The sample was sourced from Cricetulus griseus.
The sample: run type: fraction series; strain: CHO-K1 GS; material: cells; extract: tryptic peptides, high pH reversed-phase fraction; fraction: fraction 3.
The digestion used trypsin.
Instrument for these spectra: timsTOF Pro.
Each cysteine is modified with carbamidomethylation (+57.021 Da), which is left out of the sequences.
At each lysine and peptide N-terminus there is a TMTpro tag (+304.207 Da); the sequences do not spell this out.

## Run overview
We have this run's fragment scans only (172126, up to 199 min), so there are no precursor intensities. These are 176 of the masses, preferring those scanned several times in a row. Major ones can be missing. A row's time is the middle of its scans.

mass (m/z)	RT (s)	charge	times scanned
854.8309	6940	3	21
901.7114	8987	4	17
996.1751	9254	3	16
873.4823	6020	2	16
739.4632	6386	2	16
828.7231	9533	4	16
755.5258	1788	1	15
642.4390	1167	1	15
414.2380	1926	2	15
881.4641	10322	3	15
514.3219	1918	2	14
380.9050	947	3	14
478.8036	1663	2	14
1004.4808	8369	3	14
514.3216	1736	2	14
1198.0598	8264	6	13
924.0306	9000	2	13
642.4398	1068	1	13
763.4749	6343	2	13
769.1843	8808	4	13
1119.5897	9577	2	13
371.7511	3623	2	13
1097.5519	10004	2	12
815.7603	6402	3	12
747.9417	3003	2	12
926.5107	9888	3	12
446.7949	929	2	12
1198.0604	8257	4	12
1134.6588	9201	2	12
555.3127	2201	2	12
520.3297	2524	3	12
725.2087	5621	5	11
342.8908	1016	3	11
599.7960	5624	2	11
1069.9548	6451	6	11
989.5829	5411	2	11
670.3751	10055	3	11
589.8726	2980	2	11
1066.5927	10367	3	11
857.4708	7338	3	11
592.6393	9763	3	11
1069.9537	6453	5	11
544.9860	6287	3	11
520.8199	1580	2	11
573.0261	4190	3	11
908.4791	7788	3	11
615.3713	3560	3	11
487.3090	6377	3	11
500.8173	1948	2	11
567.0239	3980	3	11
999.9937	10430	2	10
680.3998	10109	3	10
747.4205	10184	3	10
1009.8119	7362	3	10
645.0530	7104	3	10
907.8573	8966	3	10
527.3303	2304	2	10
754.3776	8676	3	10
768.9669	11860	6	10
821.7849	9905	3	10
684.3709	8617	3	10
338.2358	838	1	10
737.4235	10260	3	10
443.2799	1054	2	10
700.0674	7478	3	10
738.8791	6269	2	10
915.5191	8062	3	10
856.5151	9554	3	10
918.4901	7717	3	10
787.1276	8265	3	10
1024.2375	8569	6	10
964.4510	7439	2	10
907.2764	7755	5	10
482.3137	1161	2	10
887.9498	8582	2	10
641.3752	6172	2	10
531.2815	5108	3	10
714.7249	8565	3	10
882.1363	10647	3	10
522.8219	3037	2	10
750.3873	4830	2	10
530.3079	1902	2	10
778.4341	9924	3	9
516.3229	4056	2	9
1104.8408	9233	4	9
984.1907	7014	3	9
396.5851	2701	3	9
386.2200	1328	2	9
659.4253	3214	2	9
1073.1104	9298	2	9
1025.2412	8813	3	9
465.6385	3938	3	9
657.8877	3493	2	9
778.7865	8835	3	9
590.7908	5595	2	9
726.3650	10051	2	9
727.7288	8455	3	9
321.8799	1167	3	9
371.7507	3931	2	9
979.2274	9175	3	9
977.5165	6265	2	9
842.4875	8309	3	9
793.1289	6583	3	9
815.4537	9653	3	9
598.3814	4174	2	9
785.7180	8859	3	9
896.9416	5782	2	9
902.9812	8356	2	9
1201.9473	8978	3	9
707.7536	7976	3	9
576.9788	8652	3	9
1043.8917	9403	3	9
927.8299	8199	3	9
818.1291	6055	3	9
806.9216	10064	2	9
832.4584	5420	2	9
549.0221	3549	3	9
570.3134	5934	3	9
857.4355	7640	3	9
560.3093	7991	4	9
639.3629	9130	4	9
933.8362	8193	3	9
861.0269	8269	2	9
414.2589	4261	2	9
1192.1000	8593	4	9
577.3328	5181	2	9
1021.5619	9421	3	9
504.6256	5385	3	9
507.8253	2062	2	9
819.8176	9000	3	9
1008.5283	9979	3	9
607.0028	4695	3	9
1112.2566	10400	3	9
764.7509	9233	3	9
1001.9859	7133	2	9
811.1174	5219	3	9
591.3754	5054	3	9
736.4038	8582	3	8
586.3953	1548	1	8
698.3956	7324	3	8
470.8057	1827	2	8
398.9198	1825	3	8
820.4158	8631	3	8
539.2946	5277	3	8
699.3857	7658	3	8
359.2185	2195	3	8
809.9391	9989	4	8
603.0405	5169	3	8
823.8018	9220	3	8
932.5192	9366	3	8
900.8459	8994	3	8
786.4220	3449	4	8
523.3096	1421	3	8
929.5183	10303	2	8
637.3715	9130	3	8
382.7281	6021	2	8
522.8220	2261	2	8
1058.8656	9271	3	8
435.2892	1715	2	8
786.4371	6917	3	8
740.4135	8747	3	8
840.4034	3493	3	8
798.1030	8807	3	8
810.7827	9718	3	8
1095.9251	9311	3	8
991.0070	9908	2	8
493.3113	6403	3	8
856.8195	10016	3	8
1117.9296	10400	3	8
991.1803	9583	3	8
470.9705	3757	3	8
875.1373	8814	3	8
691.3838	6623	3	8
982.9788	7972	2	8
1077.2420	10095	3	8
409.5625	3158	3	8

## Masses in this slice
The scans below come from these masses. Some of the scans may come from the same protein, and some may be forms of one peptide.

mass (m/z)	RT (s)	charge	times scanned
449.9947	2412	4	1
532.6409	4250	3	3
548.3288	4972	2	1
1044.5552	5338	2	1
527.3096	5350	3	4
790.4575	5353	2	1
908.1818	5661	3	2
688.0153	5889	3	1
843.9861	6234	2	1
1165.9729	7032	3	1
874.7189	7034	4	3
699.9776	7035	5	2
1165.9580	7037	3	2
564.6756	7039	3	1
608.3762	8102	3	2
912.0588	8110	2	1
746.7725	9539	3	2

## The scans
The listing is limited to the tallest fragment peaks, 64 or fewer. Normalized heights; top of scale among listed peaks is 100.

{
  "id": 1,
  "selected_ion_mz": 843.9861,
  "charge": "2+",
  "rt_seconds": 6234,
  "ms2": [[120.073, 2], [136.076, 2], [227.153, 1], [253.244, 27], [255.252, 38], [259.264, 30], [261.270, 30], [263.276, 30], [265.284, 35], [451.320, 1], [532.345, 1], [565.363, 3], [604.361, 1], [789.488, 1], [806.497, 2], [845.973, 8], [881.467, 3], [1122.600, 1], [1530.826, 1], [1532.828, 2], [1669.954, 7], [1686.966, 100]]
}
Best match: NLSFDQINK
Probability: 80%
Labelled peaks:
ion	m/z
p	1686.966
b(5)	881.467
y(2)	565.363
y(4)	806.497
b(7)	1122.600
b(2)	532.345
y(4)-NH3	789.488
y(1)	451.320

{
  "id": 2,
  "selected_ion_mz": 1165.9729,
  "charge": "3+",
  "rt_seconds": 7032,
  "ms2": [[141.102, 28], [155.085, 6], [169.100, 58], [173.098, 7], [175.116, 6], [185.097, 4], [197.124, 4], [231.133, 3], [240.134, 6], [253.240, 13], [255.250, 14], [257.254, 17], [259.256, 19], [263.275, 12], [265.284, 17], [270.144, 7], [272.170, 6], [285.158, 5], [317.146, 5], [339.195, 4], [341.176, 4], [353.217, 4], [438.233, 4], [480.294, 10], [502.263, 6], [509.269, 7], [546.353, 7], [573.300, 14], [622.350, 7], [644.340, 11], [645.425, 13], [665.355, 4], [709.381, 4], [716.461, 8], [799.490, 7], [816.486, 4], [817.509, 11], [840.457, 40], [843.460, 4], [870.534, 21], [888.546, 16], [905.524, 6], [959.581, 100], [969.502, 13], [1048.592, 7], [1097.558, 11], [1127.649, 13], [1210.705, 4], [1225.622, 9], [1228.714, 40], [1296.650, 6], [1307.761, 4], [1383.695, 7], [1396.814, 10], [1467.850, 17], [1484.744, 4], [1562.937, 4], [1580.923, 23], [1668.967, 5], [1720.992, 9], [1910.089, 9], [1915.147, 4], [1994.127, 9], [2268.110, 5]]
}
Best match: AVAVATAAPATPAAISAATTTSAQQEPVAATEPR
Probability: 90%
Labelled peaks:
ion	m/z
b(8)	959.581
b(11)	1228.714
y(8)	840.457
b(15)	1580.923
b(7)-H2O	870.534
b(14)	1467.850
b(7)	888.546
y(5)	573.300
b(4)	645.425
y(9)	969.502
y(6)	644.340
b(6)	817.509
y(10)	1097.558
b(13)	1396.814
y(11)	1225.622
b(17)-H2O	1720.992
b(20)-H2O	1994.127
b(5)	716.461
int(PAT)	270.144
b(6)-H2O	799.490
int(PATPAA)	509.269
b(3)	546.353
y(13)	1383.695
y(4)	502.263
y(1)	175.116
y(12)	1296.650
int(AAP)	240.134
y(2)	272.170
y(23)	2268.110
b(12)-H2O	1307.761
int(PATPA)	438.233
b(11)-H2O	1210.705
int(PAAI)	353.217
b(15)-H2O	1562.937
y(14)	1484.744

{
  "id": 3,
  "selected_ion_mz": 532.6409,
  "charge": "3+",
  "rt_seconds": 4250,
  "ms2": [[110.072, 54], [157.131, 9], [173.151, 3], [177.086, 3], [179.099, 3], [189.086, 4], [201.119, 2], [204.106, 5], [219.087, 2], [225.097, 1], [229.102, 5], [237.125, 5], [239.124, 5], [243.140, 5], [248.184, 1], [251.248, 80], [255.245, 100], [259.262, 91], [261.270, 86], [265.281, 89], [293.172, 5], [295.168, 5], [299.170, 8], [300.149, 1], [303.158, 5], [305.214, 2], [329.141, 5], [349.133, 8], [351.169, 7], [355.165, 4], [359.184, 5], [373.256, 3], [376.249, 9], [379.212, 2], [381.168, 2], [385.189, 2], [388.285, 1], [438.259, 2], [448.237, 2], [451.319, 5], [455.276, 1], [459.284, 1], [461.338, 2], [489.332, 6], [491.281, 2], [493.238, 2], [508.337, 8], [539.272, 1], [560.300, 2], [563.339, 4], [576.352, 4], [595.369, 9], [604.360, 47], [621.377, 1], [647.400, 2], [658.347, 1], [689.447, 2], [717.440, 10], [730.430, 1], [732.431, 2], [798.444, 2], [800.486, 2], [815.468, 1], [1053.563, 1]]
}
Best match: ALDLM(+15.99)HSGK
Probability: 99%
Labelled peaks:
ion	m/z
H immonium	110.072
b(3)	604.360
b(4)	717.440
b(1)	376.249
y(3)	595.369
y(2)	508.337
b(2)	489.332
y(1)	451.319
a(4)	689.447
a(2)	461.338
whole tag	305.214
y(4)	732.431
y(5)-CH4SO	815.468

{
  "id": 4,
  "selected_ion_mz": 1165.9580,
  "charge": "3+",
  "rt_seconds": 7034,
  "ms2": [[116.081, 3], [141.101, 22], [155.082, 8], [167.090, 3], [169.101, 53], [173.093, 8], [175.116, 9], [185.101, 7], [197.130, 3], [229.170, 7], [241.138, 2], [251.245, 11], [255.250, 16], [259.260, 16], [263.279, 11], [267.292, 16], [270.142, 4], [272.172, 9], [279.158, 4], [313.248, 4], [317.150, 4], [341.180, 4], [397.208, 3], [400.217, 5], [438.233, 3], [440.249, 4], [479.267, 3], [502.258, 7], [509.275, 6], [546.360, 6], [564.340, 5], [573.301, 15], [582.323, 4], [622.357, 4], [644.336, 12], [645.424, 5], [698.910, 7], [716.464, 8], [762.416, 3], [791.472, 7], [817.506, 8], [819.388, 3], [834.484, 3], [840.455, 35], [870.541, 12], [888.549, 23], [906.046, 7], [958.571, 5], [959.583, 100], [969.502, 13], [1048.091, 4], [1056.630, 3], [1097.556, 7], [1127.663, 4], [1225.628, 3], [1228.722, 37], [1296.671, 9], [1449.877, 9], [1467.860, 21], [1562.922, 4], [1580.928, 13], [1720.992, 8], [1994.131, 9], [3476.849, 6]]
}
The same precursor as scan 2 and at about the same time. Recurring here: that scan's y(4), y(5), y(6), y(8), y(9), y(10), y(11) and y(12).
Best match: AVAVATAAPATPAAISAATTTSAQQEPVAATEPR
Probability: 99%
Labelled peaks:
ion	m/z
b(8)	959.583
b(11)	1228.722
y(8)	840.455
b(7)	888.549
b(14)	1467.860
y(5)	573.301
y(9)	969.502
b(15)	1580.928
b(7)-H2O	870.541
y(6)	644.336
y(2)	272.172
y(12)	1296.671
b(20)-H2O	1994.131
y(1)	175.116
int(AT)	173.093
b(5)	716.464
b(17)-H2O	1720.992
b(6)	817.506
int(AT-H2O)	155.082
y(10)	1097.556
y(4)	502.258
int(PATPAA)	509.275
b(3)	546.360
b(4)	645.424
int(TAAP)	341.180
b(15)-H2O	1562.922
b(10)	1127.663
int(PAAIS)	440.249
int(PATPA)	438.233
int(PV)	197.130
y(11)	1225.628
b(9)	1056.630
int(EPVA)	397.208

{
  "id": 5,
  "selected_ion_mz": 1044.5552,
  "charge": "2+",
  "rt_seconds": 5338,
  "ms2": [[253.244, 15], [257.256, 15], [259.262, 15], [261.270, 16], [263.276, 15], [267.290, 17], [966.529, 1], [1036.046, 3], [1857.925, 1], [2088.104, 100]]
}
Best match: LASAQESMCQQVK
Probability: 60%
Labelled peaks:
ion	m/z
p	2088.104
p-NH3^2	1036.046
y(5)	966.529

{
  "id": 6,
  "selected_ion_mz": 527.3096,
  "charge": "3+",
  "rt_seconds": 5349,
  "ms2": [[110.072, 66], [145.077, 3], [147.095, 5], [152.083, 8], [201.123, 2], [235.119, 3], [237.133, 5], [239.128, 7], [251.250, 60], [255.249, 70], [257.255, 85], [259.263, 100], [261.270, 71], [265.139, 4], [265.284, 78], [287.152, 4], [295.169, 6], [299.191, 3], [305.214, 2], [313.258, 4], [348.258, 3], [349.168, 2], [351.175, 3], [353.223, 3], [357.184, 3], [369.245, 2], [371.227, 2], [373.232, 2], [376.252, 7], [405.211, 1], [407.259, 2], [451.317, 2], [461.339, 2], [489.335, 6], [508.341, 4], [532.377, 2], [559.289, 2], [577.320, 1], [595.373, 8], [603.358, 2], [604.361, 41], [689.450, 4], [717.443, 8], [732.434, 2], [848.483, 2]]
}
Relative to scan 3, this peptide measures about 15.99 Da lighter. Shared peaks include that scan's b(1), b(2), b(3), b(4), y(1), y(2), y(3) and y(4).
Best match: ALDLMHSGK
Probability: 99%
Labelled peaks:
ion	m/z
H immonium	110.072
b(3)	604.361
y(3)	595.373
b(4)	717.443
b(1)	376.252
b(2)	489.335
y(2)	508.341
a(4)	689.450
a(1)	348.258
whole tag	305.214
y(4)	732.434
b(5)	848.483
y(1)	451.317
a(2)	461.339

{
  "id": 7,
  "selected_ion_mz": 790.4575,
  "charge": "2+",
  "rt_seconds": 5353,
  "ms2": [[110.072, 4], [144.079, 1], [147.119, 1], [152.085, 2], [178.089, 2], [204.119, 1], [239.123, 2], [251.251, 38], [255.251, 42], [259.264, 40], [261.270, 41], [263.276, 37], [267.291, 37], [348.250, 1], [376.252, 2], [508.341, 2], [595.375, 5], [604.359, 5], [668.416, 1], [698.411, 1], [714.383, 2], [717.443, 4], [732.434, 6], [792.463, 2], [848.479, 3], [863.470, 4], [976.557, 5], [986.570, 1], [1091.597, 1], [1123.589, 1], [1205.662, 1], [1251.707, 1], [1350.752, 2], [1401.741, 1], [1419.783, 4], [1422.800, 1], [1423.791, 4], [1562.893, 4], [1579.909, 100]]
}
The same neutral mass as scan 6, at another charge and at about the same time. Recurring here: scan 6's b(1), b(3), b(4), b(5), y(2), y(3) and y(4).
Best match: ALDLMHSGK
Probability: 90%
Labelled peaks:
ion	m/z
p	1579.909
y(4)	732.434
y(6)	976.557
y(3)	595.375
b(3)	604.359
y(5)	863.470
b(4)	717.443
H immonium	110.072
b(5)	848.479
b(1)	376.252
y(2)	508.341
a(1)	348.250
y(7)	1091.597

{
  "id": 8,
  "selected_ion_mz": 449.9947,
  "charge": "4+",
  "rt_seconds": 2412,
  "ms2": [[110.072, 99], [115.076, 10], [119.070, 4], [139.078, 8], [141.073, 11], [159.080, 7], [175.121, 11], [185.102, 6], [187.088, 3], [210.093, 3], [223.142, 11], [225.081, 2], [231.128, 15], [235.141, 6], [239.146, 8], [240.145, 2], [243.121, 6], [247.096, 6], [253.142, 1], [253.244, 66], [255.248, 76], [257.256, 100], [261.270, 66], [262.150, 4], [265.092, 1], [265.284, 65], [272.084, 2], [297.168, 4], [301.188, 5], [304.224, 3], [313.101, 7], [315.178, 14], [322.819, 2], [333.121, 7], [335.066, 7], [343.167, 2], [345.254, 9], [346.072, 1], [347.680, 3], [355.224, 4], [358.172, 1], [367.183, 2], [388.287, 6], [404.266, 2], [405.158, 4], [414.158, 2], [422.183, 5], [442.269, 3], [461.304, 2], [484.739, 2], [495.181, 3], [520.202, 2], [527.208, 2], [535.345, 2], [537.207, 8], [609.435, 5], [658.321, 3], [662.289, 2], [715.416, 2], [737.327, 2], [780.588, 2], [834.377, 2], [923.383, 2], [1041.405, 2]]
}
Best match: HKADSLDCSR
Probability: 99%
Labelled peaks:
ion	m/z
H immonium	110.072
y(1)	175.121
y(4)	537.207
y(3)	422.183
y(3)-NH3	405.158
y(2)	262.150
b(1)	442.269
y(6)	737.327
y(8)	923.383

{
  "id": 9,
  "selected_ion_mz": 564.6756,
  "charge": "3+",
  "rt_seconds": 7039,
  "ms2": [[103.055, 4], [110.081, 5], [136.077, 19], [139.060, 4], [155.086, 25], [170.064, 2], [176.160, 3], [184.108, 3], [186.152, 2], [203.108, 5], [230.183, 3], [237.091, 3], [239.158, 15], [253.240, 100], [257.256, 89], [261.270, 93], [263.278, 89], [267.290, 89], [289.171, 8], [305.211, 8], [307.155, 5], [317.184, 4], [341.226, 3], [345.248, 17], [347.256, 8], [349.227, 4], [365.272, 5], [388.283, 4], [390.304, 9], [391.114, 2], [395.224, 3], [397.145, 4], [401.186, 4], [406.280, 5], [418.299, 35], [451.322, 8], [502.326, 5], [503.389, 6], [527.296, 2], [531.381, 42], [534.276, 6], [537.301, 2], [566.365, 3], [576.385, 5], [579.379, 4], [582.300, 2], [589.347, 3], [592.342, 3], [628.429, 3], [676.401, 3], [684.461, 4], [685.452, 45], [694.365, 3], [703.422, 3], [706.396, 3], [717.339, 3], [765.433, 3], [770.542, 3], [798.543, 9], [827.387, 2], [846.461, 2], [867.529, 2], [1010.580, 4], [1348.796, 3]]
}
Best match: LLPGLEAENK
Probability: 99%
Labelled peaks:
ion	m/z
b(4)	685.452
b(2)	531.381
b(1)	418.299
b(5)	798.543
a(1)	390.304
whole tag	305.211
y(1)	451.322
a(2)	503.389
y(4)	765.433
b(3)	628.429
y(3)-H2O	676.401
a(5)	770.542

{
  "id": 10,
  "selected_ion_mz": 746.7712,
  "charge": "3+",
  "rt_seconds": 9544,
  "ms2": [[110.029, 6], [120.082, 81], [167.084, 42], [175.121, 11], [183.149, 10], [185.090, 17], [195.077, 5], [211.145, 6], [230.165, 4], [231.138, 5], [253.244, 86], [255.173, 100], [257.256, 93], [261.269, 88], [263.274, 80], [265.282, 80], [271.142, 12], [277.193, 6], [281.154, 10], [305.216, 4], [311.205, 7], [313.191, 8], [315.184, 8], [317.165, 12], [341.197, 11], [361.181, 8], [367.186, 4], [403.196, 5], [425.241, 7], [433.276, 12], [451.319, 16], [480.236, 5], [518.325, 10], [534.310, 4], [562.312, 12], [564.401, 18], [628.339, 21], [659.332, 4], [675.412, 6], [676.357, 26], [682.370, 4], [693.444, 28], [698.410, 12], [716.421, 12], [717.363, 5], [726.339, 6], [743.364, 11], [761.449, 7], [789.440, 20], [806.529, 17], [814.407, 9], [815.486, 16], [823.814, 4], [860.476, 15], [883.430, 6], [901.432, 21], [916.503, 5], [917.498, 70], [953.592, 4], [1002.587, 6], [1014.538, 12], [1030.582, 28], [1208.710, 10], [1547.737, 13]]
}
Best match: QENIAGIPSAFLELK
Probability: 99%
Labelled peaks:
ion	m/z
F immonium	120.082
b(6)	917.498
y(3)	693.444
b(7)	1030.582
b(3)	676.357
b(4)	789.440
y(2)	564.401
y(4)	806.529
y(1)	451.319
b(5)	860.476
b(2)	562.312
y(11)-H2O^2	716.421
b(1)	433.276
y(8)	1208.710
a(4)	761.449
a(7)	1002.587
int(PSAF)	403.196
y(5)	953.592
b(3)-NH3	659.332
whole tag	305.216

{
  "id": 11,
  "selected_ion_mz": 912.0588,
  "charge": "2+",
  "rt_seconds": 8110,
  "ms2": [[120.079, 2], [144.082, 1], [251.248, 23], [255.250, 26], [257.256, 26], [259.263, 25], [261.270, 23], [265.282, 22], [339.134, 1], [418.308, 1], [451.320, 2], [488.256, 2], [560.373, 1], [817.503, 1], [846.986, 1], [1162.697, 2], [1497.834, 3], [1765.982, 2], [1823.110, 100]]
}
Best match: IAATGVVLDLDK
Probability: 90%
Labelled peaks:
ion	m/z
p	1823.110
y(1)	451.320
y(8)	1162.697
b(6)	817.503
b(3)	560.373

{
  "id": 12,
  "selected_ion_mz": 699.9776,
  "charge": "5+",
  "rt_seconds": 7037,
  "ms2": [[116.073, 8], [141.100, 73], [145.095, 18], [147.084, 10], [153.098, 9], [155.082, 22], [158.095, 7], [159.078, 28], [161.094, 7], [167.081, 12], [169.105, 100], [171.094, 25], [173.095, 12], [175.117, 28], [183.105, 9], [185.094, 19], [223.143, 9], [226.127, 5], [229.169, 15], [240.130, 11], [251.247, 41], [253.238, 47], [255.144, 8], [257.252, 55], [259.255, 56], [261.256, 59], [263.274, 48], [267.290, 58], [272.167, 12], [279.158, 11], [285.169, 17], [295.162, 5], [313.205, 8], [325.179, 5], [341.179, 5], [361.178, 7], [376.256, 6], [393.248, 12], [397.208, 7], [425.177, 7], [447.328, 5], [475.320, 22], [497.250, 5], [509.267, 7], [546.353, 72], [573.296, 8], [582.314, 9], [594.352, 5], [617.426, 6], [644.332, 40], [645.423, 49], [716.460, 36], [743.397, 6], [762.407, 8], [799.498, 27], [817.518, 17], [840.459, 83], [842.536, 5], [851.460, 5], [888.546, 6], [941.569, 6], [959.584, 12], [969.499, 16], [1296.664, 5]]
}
Same neutral mass as scan 4, in a different charge state and at about the same time. The peaks in common include scan 4's b(8), y(1), y(2), y(5), y(6), y(8), y(9) and y(12).
Best match: AVAVATAAPATPAAISAATTTSAQQEPVAATEPR
Probability: 90%
Labelled peaks:
ion	m/z
y(8)	840.459
b(3)	546.353
b(4)	645.423
y(6)	644.332
b(5)	716.460
y(1)	175.117
b(6)-H2O	799.498
b(2)	475.320
b(6)	817.518
y(9)	969.499
b(8)	959.584
y(2)	272.167
y(5)	573.296
y(2)-NH3	255.144
int(EPVA)	397.208
y(1)-NH3	158.095
int(PATPAA)	509.267
y(7)	743.397
b(7)	888.546
b(8)-H2O	941.569
b(1)	376.256
a(4)	617.426
y(12)	1296.664
int(TAAP)	341.179
a(2)	447.328

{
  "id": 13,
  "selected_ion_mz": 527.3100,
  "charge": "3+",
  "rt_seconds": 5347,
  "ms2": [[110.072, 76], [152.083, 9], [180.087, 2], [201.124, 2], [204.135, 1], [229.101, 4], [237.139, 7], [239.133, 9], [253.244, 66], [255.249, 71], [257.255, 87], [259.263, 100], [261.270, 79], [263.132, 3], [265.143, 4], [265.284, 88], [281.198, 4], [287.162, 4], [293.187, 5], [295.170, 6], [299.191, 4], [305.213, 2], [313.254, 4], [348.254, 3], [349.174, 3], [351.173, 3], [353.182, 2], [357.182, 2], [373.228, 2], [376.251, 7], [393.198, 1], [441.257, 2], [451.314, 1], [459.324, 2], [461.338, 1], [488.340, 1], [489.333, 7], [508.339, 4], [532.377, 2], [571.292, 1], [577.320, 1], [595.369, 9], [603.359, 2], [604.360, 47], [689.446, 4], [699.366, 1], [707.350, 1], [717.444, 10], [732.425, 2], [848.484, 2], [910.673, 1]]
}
The same precursor as scan 6 and at about the same time. The peaks in common include that scan's b(2), b(3), b(4), b(5), y(1), y(2), y(3) and y(4).
Best match: ALDLMHSGK
Probability: 99%
Labelled peaks:
ion	m/z
H immonium	110.072
b(3)	604.360
b(4)	717.444
y(3)	595.369
b(1)	376.251
b(2)	489.333
y(2)	508.339
a(4)	689.446
a(1)	348.254
y(4)	732.425
whole tag	305.213
b(5)	848.484
a(2)	461.338
y(1)	451.314

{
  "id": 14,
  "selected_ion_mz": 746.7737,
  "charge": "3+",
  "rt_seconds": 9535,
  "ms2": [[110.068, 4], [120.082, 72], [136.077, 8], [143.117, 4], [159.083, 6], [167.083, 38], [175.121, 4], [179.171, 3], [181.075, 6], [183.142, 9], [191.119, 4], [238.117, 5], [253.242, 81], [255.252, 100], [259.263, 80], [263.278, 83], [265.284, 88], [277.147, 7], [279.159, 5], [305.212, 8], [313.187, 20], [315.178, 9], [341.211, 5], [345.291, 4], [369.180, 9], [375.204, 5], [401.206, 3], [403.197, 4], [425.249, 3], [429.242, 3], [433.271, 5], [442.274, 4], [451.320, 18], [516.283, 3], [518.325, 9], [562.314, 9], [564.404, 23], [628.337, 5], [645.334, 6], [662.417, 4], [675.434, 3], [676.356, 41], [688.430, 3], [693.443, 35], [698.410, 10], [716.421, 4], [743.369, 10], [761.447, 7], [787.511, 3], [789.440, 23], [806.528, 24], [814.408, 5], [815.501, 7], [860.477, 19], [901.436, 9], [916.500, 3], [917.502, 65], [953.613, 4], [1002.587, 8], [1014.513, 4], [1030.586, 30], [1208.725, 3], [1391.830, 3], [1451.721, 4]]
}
Same precursor as scan 10 and at about the same time. Shared peaks include scan 10's b(5), b(6), b(7), y(1), y(2), y(3), y(4) and y(8).
Best match: QENIAGIPSAFLELK
Probability: 99%
Labelled peaks:
ion	m/z
F immonium	120.082
b(6)	917.502
b(3)	676.356
y(3)	693.443
b(7)	1030.586
y(4)	806.528
b(4)	789.440
y(2)	564.404
b(5)	860.477
y(1)	451.320
b(2)	562.314
whole tag	305.212
a(7)	1002.587
a(4)	761.447
b(1)	433.271
int(PSAF)	403.197
y(11)-H2O^2	716.421
y(8)	1208.725
int(PSAFL)	516.283
y(3)-H2O	675.434

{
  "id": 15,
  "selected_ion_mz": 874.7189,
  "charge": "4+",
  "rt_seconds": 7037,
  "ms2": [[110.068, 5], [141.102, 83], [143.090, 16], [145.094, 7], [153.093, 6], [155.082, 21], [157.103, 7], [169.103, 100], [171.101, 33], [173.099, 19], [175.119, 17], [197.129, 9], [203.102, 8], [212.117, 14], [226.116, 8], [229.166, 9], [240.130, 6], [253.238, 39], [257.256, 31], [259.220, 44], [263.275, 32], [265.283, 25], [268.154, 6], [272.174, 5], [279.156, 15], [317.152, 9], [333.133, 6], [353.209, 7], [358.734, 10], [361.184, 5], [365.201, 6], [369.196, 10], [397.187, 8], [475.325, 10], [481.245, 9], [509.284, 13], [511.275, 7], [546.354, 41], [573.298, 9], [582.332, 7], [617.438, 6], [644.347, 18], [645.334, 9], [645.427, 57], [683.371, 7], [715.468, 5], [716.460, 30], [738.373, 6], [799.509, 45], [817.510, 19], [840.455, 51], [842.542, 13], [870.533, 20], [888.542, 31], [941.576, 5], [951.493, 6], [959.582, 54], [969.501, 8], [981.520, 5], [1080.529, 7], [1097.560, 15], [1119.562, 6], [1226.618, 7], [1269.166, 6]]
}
Same neutral mass as scan 12, in a different charge state and at about the same time. Recurring here: that scan's b(7), b(8), y(1), y(2), y(5), y(6), y(8) and y(9).
Best match: AVAVATAAPATPAAISAATTTSAQQEPVAATEPR
Probability: 90%
Labelled peaks:
ion	m/z
b(4)	645.427
b(8)	959.582
y(8)	840.455
b(6)-H2O	799.509
b(3)	546.354
b(7)	888.542
b(5)	716.460
b(7)-H2O	870.533
b(6)	817.510
y(6)	644.347
y(1)	175.119
y(10)	1097.560
b(2)	475.325
y(5)	573.298
y(9)	969.501
y(10)-NH3	1080.529
y(26)^2	1269.166
y(9)-H2O	951.493
b(8)-H2O	941.576
y(2)	272.174

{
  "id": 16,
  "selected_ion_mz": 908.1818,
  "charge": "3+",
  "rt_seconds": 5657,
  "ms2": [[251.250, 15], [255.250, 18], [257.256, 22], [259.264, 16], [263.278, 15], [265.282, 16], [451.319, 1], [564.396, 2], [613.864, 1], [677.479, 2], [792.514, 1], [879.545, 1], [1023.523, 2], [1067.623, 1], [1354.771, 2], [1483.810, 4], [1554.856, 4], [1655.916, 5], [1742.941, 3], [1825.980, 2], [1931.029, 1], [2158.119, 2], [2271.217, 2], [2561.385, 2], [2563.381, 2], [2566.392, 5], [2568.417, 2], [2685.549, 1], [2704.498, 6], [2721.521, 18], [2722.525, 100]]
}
Best match: TKDSSVQEATSTSDILK
Probability: 90%
Labelled peaks:
ion	m/z
p	2722.525
b(10)	1655.916
b(9)	1554.856
b(8)	1483.810
b(11)	1742.941
b(7)	1354.771
y(3)	677.479
b(12)-H2O	1825.980
y(2)	564.396
b(14)^2	1023.523
b(13)	1931.029
b(6)^2	613.864
y(1)	451.319
y(5)	879.545
y(7)	1067.623
y(4)	792.514

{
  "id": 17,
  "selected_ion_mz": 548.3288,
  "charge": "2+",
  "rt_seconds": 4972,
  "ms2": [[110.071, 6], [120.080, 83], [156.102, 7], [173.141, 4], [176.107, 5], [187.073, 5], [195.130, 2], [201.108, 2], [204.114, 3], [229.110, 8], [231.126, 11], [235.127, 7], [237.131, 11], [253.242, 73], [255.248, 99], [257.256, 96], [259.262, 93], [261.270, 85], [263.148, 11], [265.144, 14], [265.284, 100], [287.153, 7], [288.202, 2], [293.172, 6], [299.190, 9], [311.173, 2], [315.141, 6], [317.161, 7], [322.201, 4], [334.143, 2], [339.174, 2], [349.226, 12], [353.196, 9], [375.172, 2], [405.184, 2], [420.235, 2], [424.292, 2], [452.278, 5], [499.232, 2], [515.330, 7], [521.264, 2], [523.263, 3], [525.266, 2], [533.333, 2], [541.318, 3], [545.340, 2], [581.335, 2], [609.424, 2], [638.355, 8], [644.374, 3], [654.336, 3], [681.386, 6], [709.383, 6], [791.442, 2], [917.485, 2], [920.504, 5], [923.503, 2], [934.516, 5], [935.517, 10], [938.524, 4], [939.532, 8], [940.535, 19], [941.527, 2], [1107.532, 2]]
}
Best match: FEGAVIR
Probability: 90%
Labelled peaks:
ion	m/z
F immonium	120.080
b(3)	638.355
y(5)	515.330
a(4)	681.386
b(4)	709.383
b(1)	452.278
y(6)	644.374
a(1)	424.292
y(2)	288.202
b(2)	581.335

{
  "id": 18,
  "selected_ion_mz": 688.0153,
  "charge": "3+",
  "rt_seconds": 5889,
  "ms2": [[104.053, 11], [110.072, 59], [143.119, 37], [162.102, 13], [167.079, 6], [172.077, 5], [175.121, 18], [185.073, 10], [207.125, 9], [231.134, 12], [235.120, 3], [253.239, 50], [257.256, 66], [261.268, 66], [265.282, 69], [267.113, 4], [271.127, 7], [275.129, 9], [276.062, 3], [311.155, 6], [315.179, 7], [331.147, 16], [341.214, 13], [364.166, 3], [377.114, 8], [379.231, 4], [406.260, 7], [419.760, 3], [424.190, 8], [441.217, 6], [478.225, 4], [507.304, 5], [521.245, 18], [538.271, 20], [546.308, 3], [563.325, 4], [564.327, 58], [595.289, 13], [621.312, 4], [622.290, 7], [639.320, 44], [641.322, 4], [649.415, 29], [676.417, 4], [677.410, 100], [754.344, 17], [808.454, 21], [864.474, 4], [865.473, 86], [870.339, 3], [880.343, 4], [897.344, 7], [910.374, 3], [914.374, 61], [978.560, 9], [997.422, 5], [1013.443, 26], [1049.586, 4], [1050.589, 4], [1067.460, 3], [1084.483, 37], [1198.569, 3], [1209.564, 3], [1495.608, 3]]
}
Best match: TTGLMGLAVCDTPHER
Probability: 99%
Labelled peaks:
ion	m/z
b(4)	677.410
b(6)	865.473
y(7)	914.374
H immonium	110.072
b(3)	564.327
y(5)	639.320
y(9)	1084.483
a(4)	649.415
y(8)	1013.443
b(5)	808.454
y(4)	538.271
y(4)-NH3	521.245
y(1)	175.121
y(6)	754.344
int(GLAV)	341.214
M immonium	104.053
int(PH-CO)	207.125
b(7)	978.560
y(3)-NH3	424.190
y(7)-NH3	897.344
y(5)-NH3	622.290
b(1)	406.260
y(5)-H2O^2	311.155
y(3)	441.217
b(2)	507.304
b(8) isotope	1050.589
y(5)-H2O	621.312
b(8)	1049.586
int(PH)	235.120
y(9)-NH3	1067.460
int(CD)	276.062

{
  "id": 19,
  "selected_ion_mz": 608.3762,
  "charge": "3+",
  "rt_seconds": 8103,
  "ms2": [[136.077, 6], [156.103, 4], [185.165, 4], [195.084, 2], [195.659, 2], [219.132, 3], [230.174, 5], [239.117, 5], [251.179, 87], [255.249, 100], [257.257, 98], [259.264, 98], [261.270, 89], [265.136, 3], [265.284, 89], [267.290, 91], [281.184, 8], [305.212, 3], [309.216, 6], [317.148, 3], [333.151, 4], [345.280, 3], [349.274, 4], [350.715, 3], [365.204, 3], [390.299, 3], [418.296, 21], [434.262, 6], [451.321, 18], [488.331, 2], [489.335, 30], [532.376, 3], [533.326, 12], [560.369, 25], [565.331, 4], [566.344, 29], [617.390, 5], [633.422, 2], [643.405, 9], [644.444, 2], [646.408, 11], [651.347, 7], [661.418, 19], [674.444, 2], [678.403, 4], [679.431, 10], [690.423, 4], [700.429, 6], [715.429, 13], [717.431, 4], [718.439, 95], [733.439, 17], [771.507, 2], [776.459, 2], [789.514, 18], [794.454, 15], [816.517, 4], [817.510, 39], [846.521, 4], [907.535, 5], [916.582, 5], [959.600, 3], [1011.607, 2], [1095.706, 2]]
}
Same neutral mass as scan 11, at another charge and at about the same time. Recurring here: that scan's b(3), b(6) and y(1).
Best match: IAATGVVLDLDK
Probability: 99%
Labelled peaks:
ion	m/z
b(5)	718.439
b(6)	817.510
b(2)	489.335
y(2)	566.344
b(3)	560.369
b(1)	418.296
b(4)	661.418
y(1)	451.321
a(6)	789.514
y(4)	794.454
y(3)	679.431
b(4)-H2O	643.405
b(5)-H2O	700.429
y(5)	907.535
b(7)	916.582
whole tag	305.212
a(1)	390.299
a(3)	532.376
a(4)	633.422

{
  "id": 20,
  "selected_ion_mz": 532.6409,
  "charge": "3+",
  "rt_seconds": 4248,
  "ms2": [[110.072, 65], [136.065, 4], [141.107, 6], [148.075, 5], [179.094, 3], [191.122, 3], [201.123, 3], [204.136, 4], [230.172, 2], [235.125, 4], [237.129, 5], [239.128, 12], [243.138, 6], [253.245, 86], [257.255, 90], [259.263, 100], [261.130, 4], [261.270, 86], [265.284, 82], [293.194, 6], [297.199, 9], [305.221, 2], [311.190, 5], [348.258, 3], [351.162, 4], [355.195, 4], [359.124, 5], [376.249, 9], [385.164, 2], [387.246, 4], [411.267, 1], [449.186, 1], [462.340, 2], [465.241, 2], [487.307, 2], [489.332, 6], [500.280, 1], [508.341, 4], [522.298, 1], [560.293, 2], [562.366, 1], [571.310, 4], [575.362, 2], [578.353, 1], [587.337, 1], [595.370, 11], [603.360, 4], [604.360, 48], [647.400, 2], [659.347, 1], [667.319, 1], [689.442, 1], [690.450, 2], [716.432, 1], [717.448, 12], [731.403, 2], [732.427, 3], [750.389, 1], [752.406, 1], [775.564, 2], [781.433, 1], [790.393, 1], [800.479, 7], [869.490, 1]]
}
Same precursor as scan 3 and at about the same time. Shared peaks include that scan's b(1), b(2), b(3), b(4), y(2), y(3) and y(4).
Best match: ALDLM(+15.99)HSGK
Probability: 99%
Labelled peaks:
ion	m/z
H immonium	110.072
b(3)	604.360
b(4)	717.448
y(3)	595.370
b(1)	376.249
b(5)-CH4SO	800.479
b(2)	489.332
y(2)	508.341
a(1)	348.258
y(4)	732.427

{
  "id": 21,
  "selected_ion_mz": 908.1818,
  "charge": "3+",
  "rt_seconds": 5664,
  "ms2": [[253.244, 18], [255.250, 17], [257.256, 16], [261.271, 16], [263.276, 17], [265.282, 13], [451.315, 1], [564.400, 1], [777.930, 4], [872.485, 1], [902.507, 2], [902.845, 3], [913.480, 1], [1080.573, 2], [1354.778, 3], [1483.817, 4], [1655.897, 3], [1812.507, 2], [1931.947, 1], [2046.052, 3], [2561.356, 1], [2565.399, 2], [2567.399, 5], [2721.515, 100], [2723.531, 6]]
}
Same precursor as scan 16 and at about the same time. Recurring here: that scan's b(7), b(8), b(10), y(1) and y(2).
Best match: TKDSSVQEATSTSDILK
Probability: 90%
Labelled peaks:
ion	m/z
b(9)^2	777.930
b(8)	1483.817
b(7)	1354.778
b(10)	1655.897
b(14)	2046.052
p-NH3^3 isotope	902.845
p-NH3^3	902.507
y(1)	451.315
y(2)	564.400
b(12)-H2O^2	913.480

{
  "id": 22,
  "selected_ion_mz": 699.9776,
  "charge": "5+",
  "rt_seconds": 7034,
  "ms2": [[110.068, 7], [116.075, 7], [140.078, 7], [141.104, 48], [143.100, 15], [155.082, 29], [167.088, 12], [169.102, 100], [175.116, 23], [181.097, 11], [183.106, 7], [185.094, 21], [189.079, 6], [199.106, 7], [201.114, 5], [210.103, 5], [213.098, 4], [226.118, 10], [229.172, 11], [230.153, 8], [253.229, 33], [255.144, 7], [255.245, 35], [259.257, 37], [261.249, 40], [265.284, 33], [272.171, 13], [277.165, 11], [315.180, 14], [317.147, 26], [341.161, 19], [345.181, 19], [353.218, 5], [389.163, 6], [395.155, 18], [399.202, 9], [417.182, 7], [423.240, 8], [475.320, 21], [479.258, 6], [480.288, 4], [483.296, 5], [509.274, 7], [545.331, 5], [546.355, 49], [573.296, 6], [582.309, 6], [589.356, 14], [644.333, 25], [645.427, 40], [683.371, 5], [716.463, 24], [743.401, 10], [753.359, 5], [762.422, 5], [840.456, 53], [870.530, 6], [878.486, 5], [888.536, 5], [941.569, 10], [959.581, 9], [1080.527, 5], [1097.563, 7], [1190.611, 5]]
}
The same precursor as scan 12 and at about the same time. Shared peaks include scan 12's b(7), b(8), y(1), y(2), y(5), y(6), y(7) and y(8).
Best match: AVAVATAAPATPAAISAATTTSAQQEPVAATEPR
Probability: 90%
Labelled peaks:
ion	m/z
y(8)	840.456
b(3)	546.355
b(4)	645.427
y(6)	644.333
b(5)	716.463
y(1)	175.116
b(2)	475.320
y(2)	272.171
b(8)-H2O	941.569
y(7)	743.401
b(8)	959.581
y(2)-NH3	255.144
y(10)	1097.563
int(PATPAA)	509.274
y(5)	573.296
b(7)-H2O	870.530
b(7)	888.536
int(PAAI)	353.218
y(3)^2	201.114
y(10)-NH3	1080.527

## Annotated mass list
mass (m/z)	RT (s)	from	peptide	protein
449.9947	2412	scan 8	HKADSLDCSR	Bms1
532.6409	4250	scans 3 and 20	ALDLM(+15.99)HSGK	Adh5
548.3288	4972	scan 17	FEGAVIR	Bms1
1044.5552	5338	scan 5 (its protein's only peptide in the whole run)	LASAQESMCQQVK (uncertain)	Hip1, if the peptide is right (rests on one peptide)
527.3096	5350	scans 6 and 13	ALDLMHSGK	Adh5
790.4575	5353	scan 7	ALDLMHSGK	Adh5
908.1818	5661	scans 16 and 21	TKDSSVQEATSTSDILK	Srrm1
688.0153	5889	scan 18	TTGLMGLAVCDTPHER	Ndufa5
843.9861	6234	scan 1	NLSFDQINK (uncertain)	Adh5, if the peptide is right
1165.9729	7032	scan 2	AVAVATAAPATPAAISAATTTSAQQEPVAATEPR	Srrm1
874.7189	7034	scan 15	AVAVATAAPATPAAISAATTTSAQQEPVAATEPR	Srrm1
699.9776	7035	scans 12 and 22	AVAVATAAPATPAAISAATTTSAQQEPVAATEPR	Srrm1
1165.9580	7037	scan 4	AVAVATAAPATPAAISAATTTSAQQEPVAATEPR	Srrm1
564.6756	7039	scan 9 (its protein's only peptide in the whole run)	LLPGLEAENK	Dnaaf5 (rests on one peptide)
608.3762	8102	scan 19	IAATGVVLDLDK	Bms1
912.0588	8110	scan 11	IAATGVVLDLDK	Bms1
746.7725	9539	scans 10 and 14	QENIAGIPSAFLELK	Srrm1

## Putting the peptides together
- Scans 2, 4, 10, 12, 14, 15, 16, 21 and 22: 3 peptides of Serine/arginine repetitive matrix protein 1 (Srrm1, A0A8C2M3Y0). These scans cover residues 108-122, 225-241 and 866-899 of its 934 residues.
- Scans 8, 11, 17 and 19: 3 peptides of BMS1, ribosome biogenesis factor (Bms1, G3HKS8). These scans cover residues 721-730, 1004-1015 and 1052-1058 of its 1276 residues.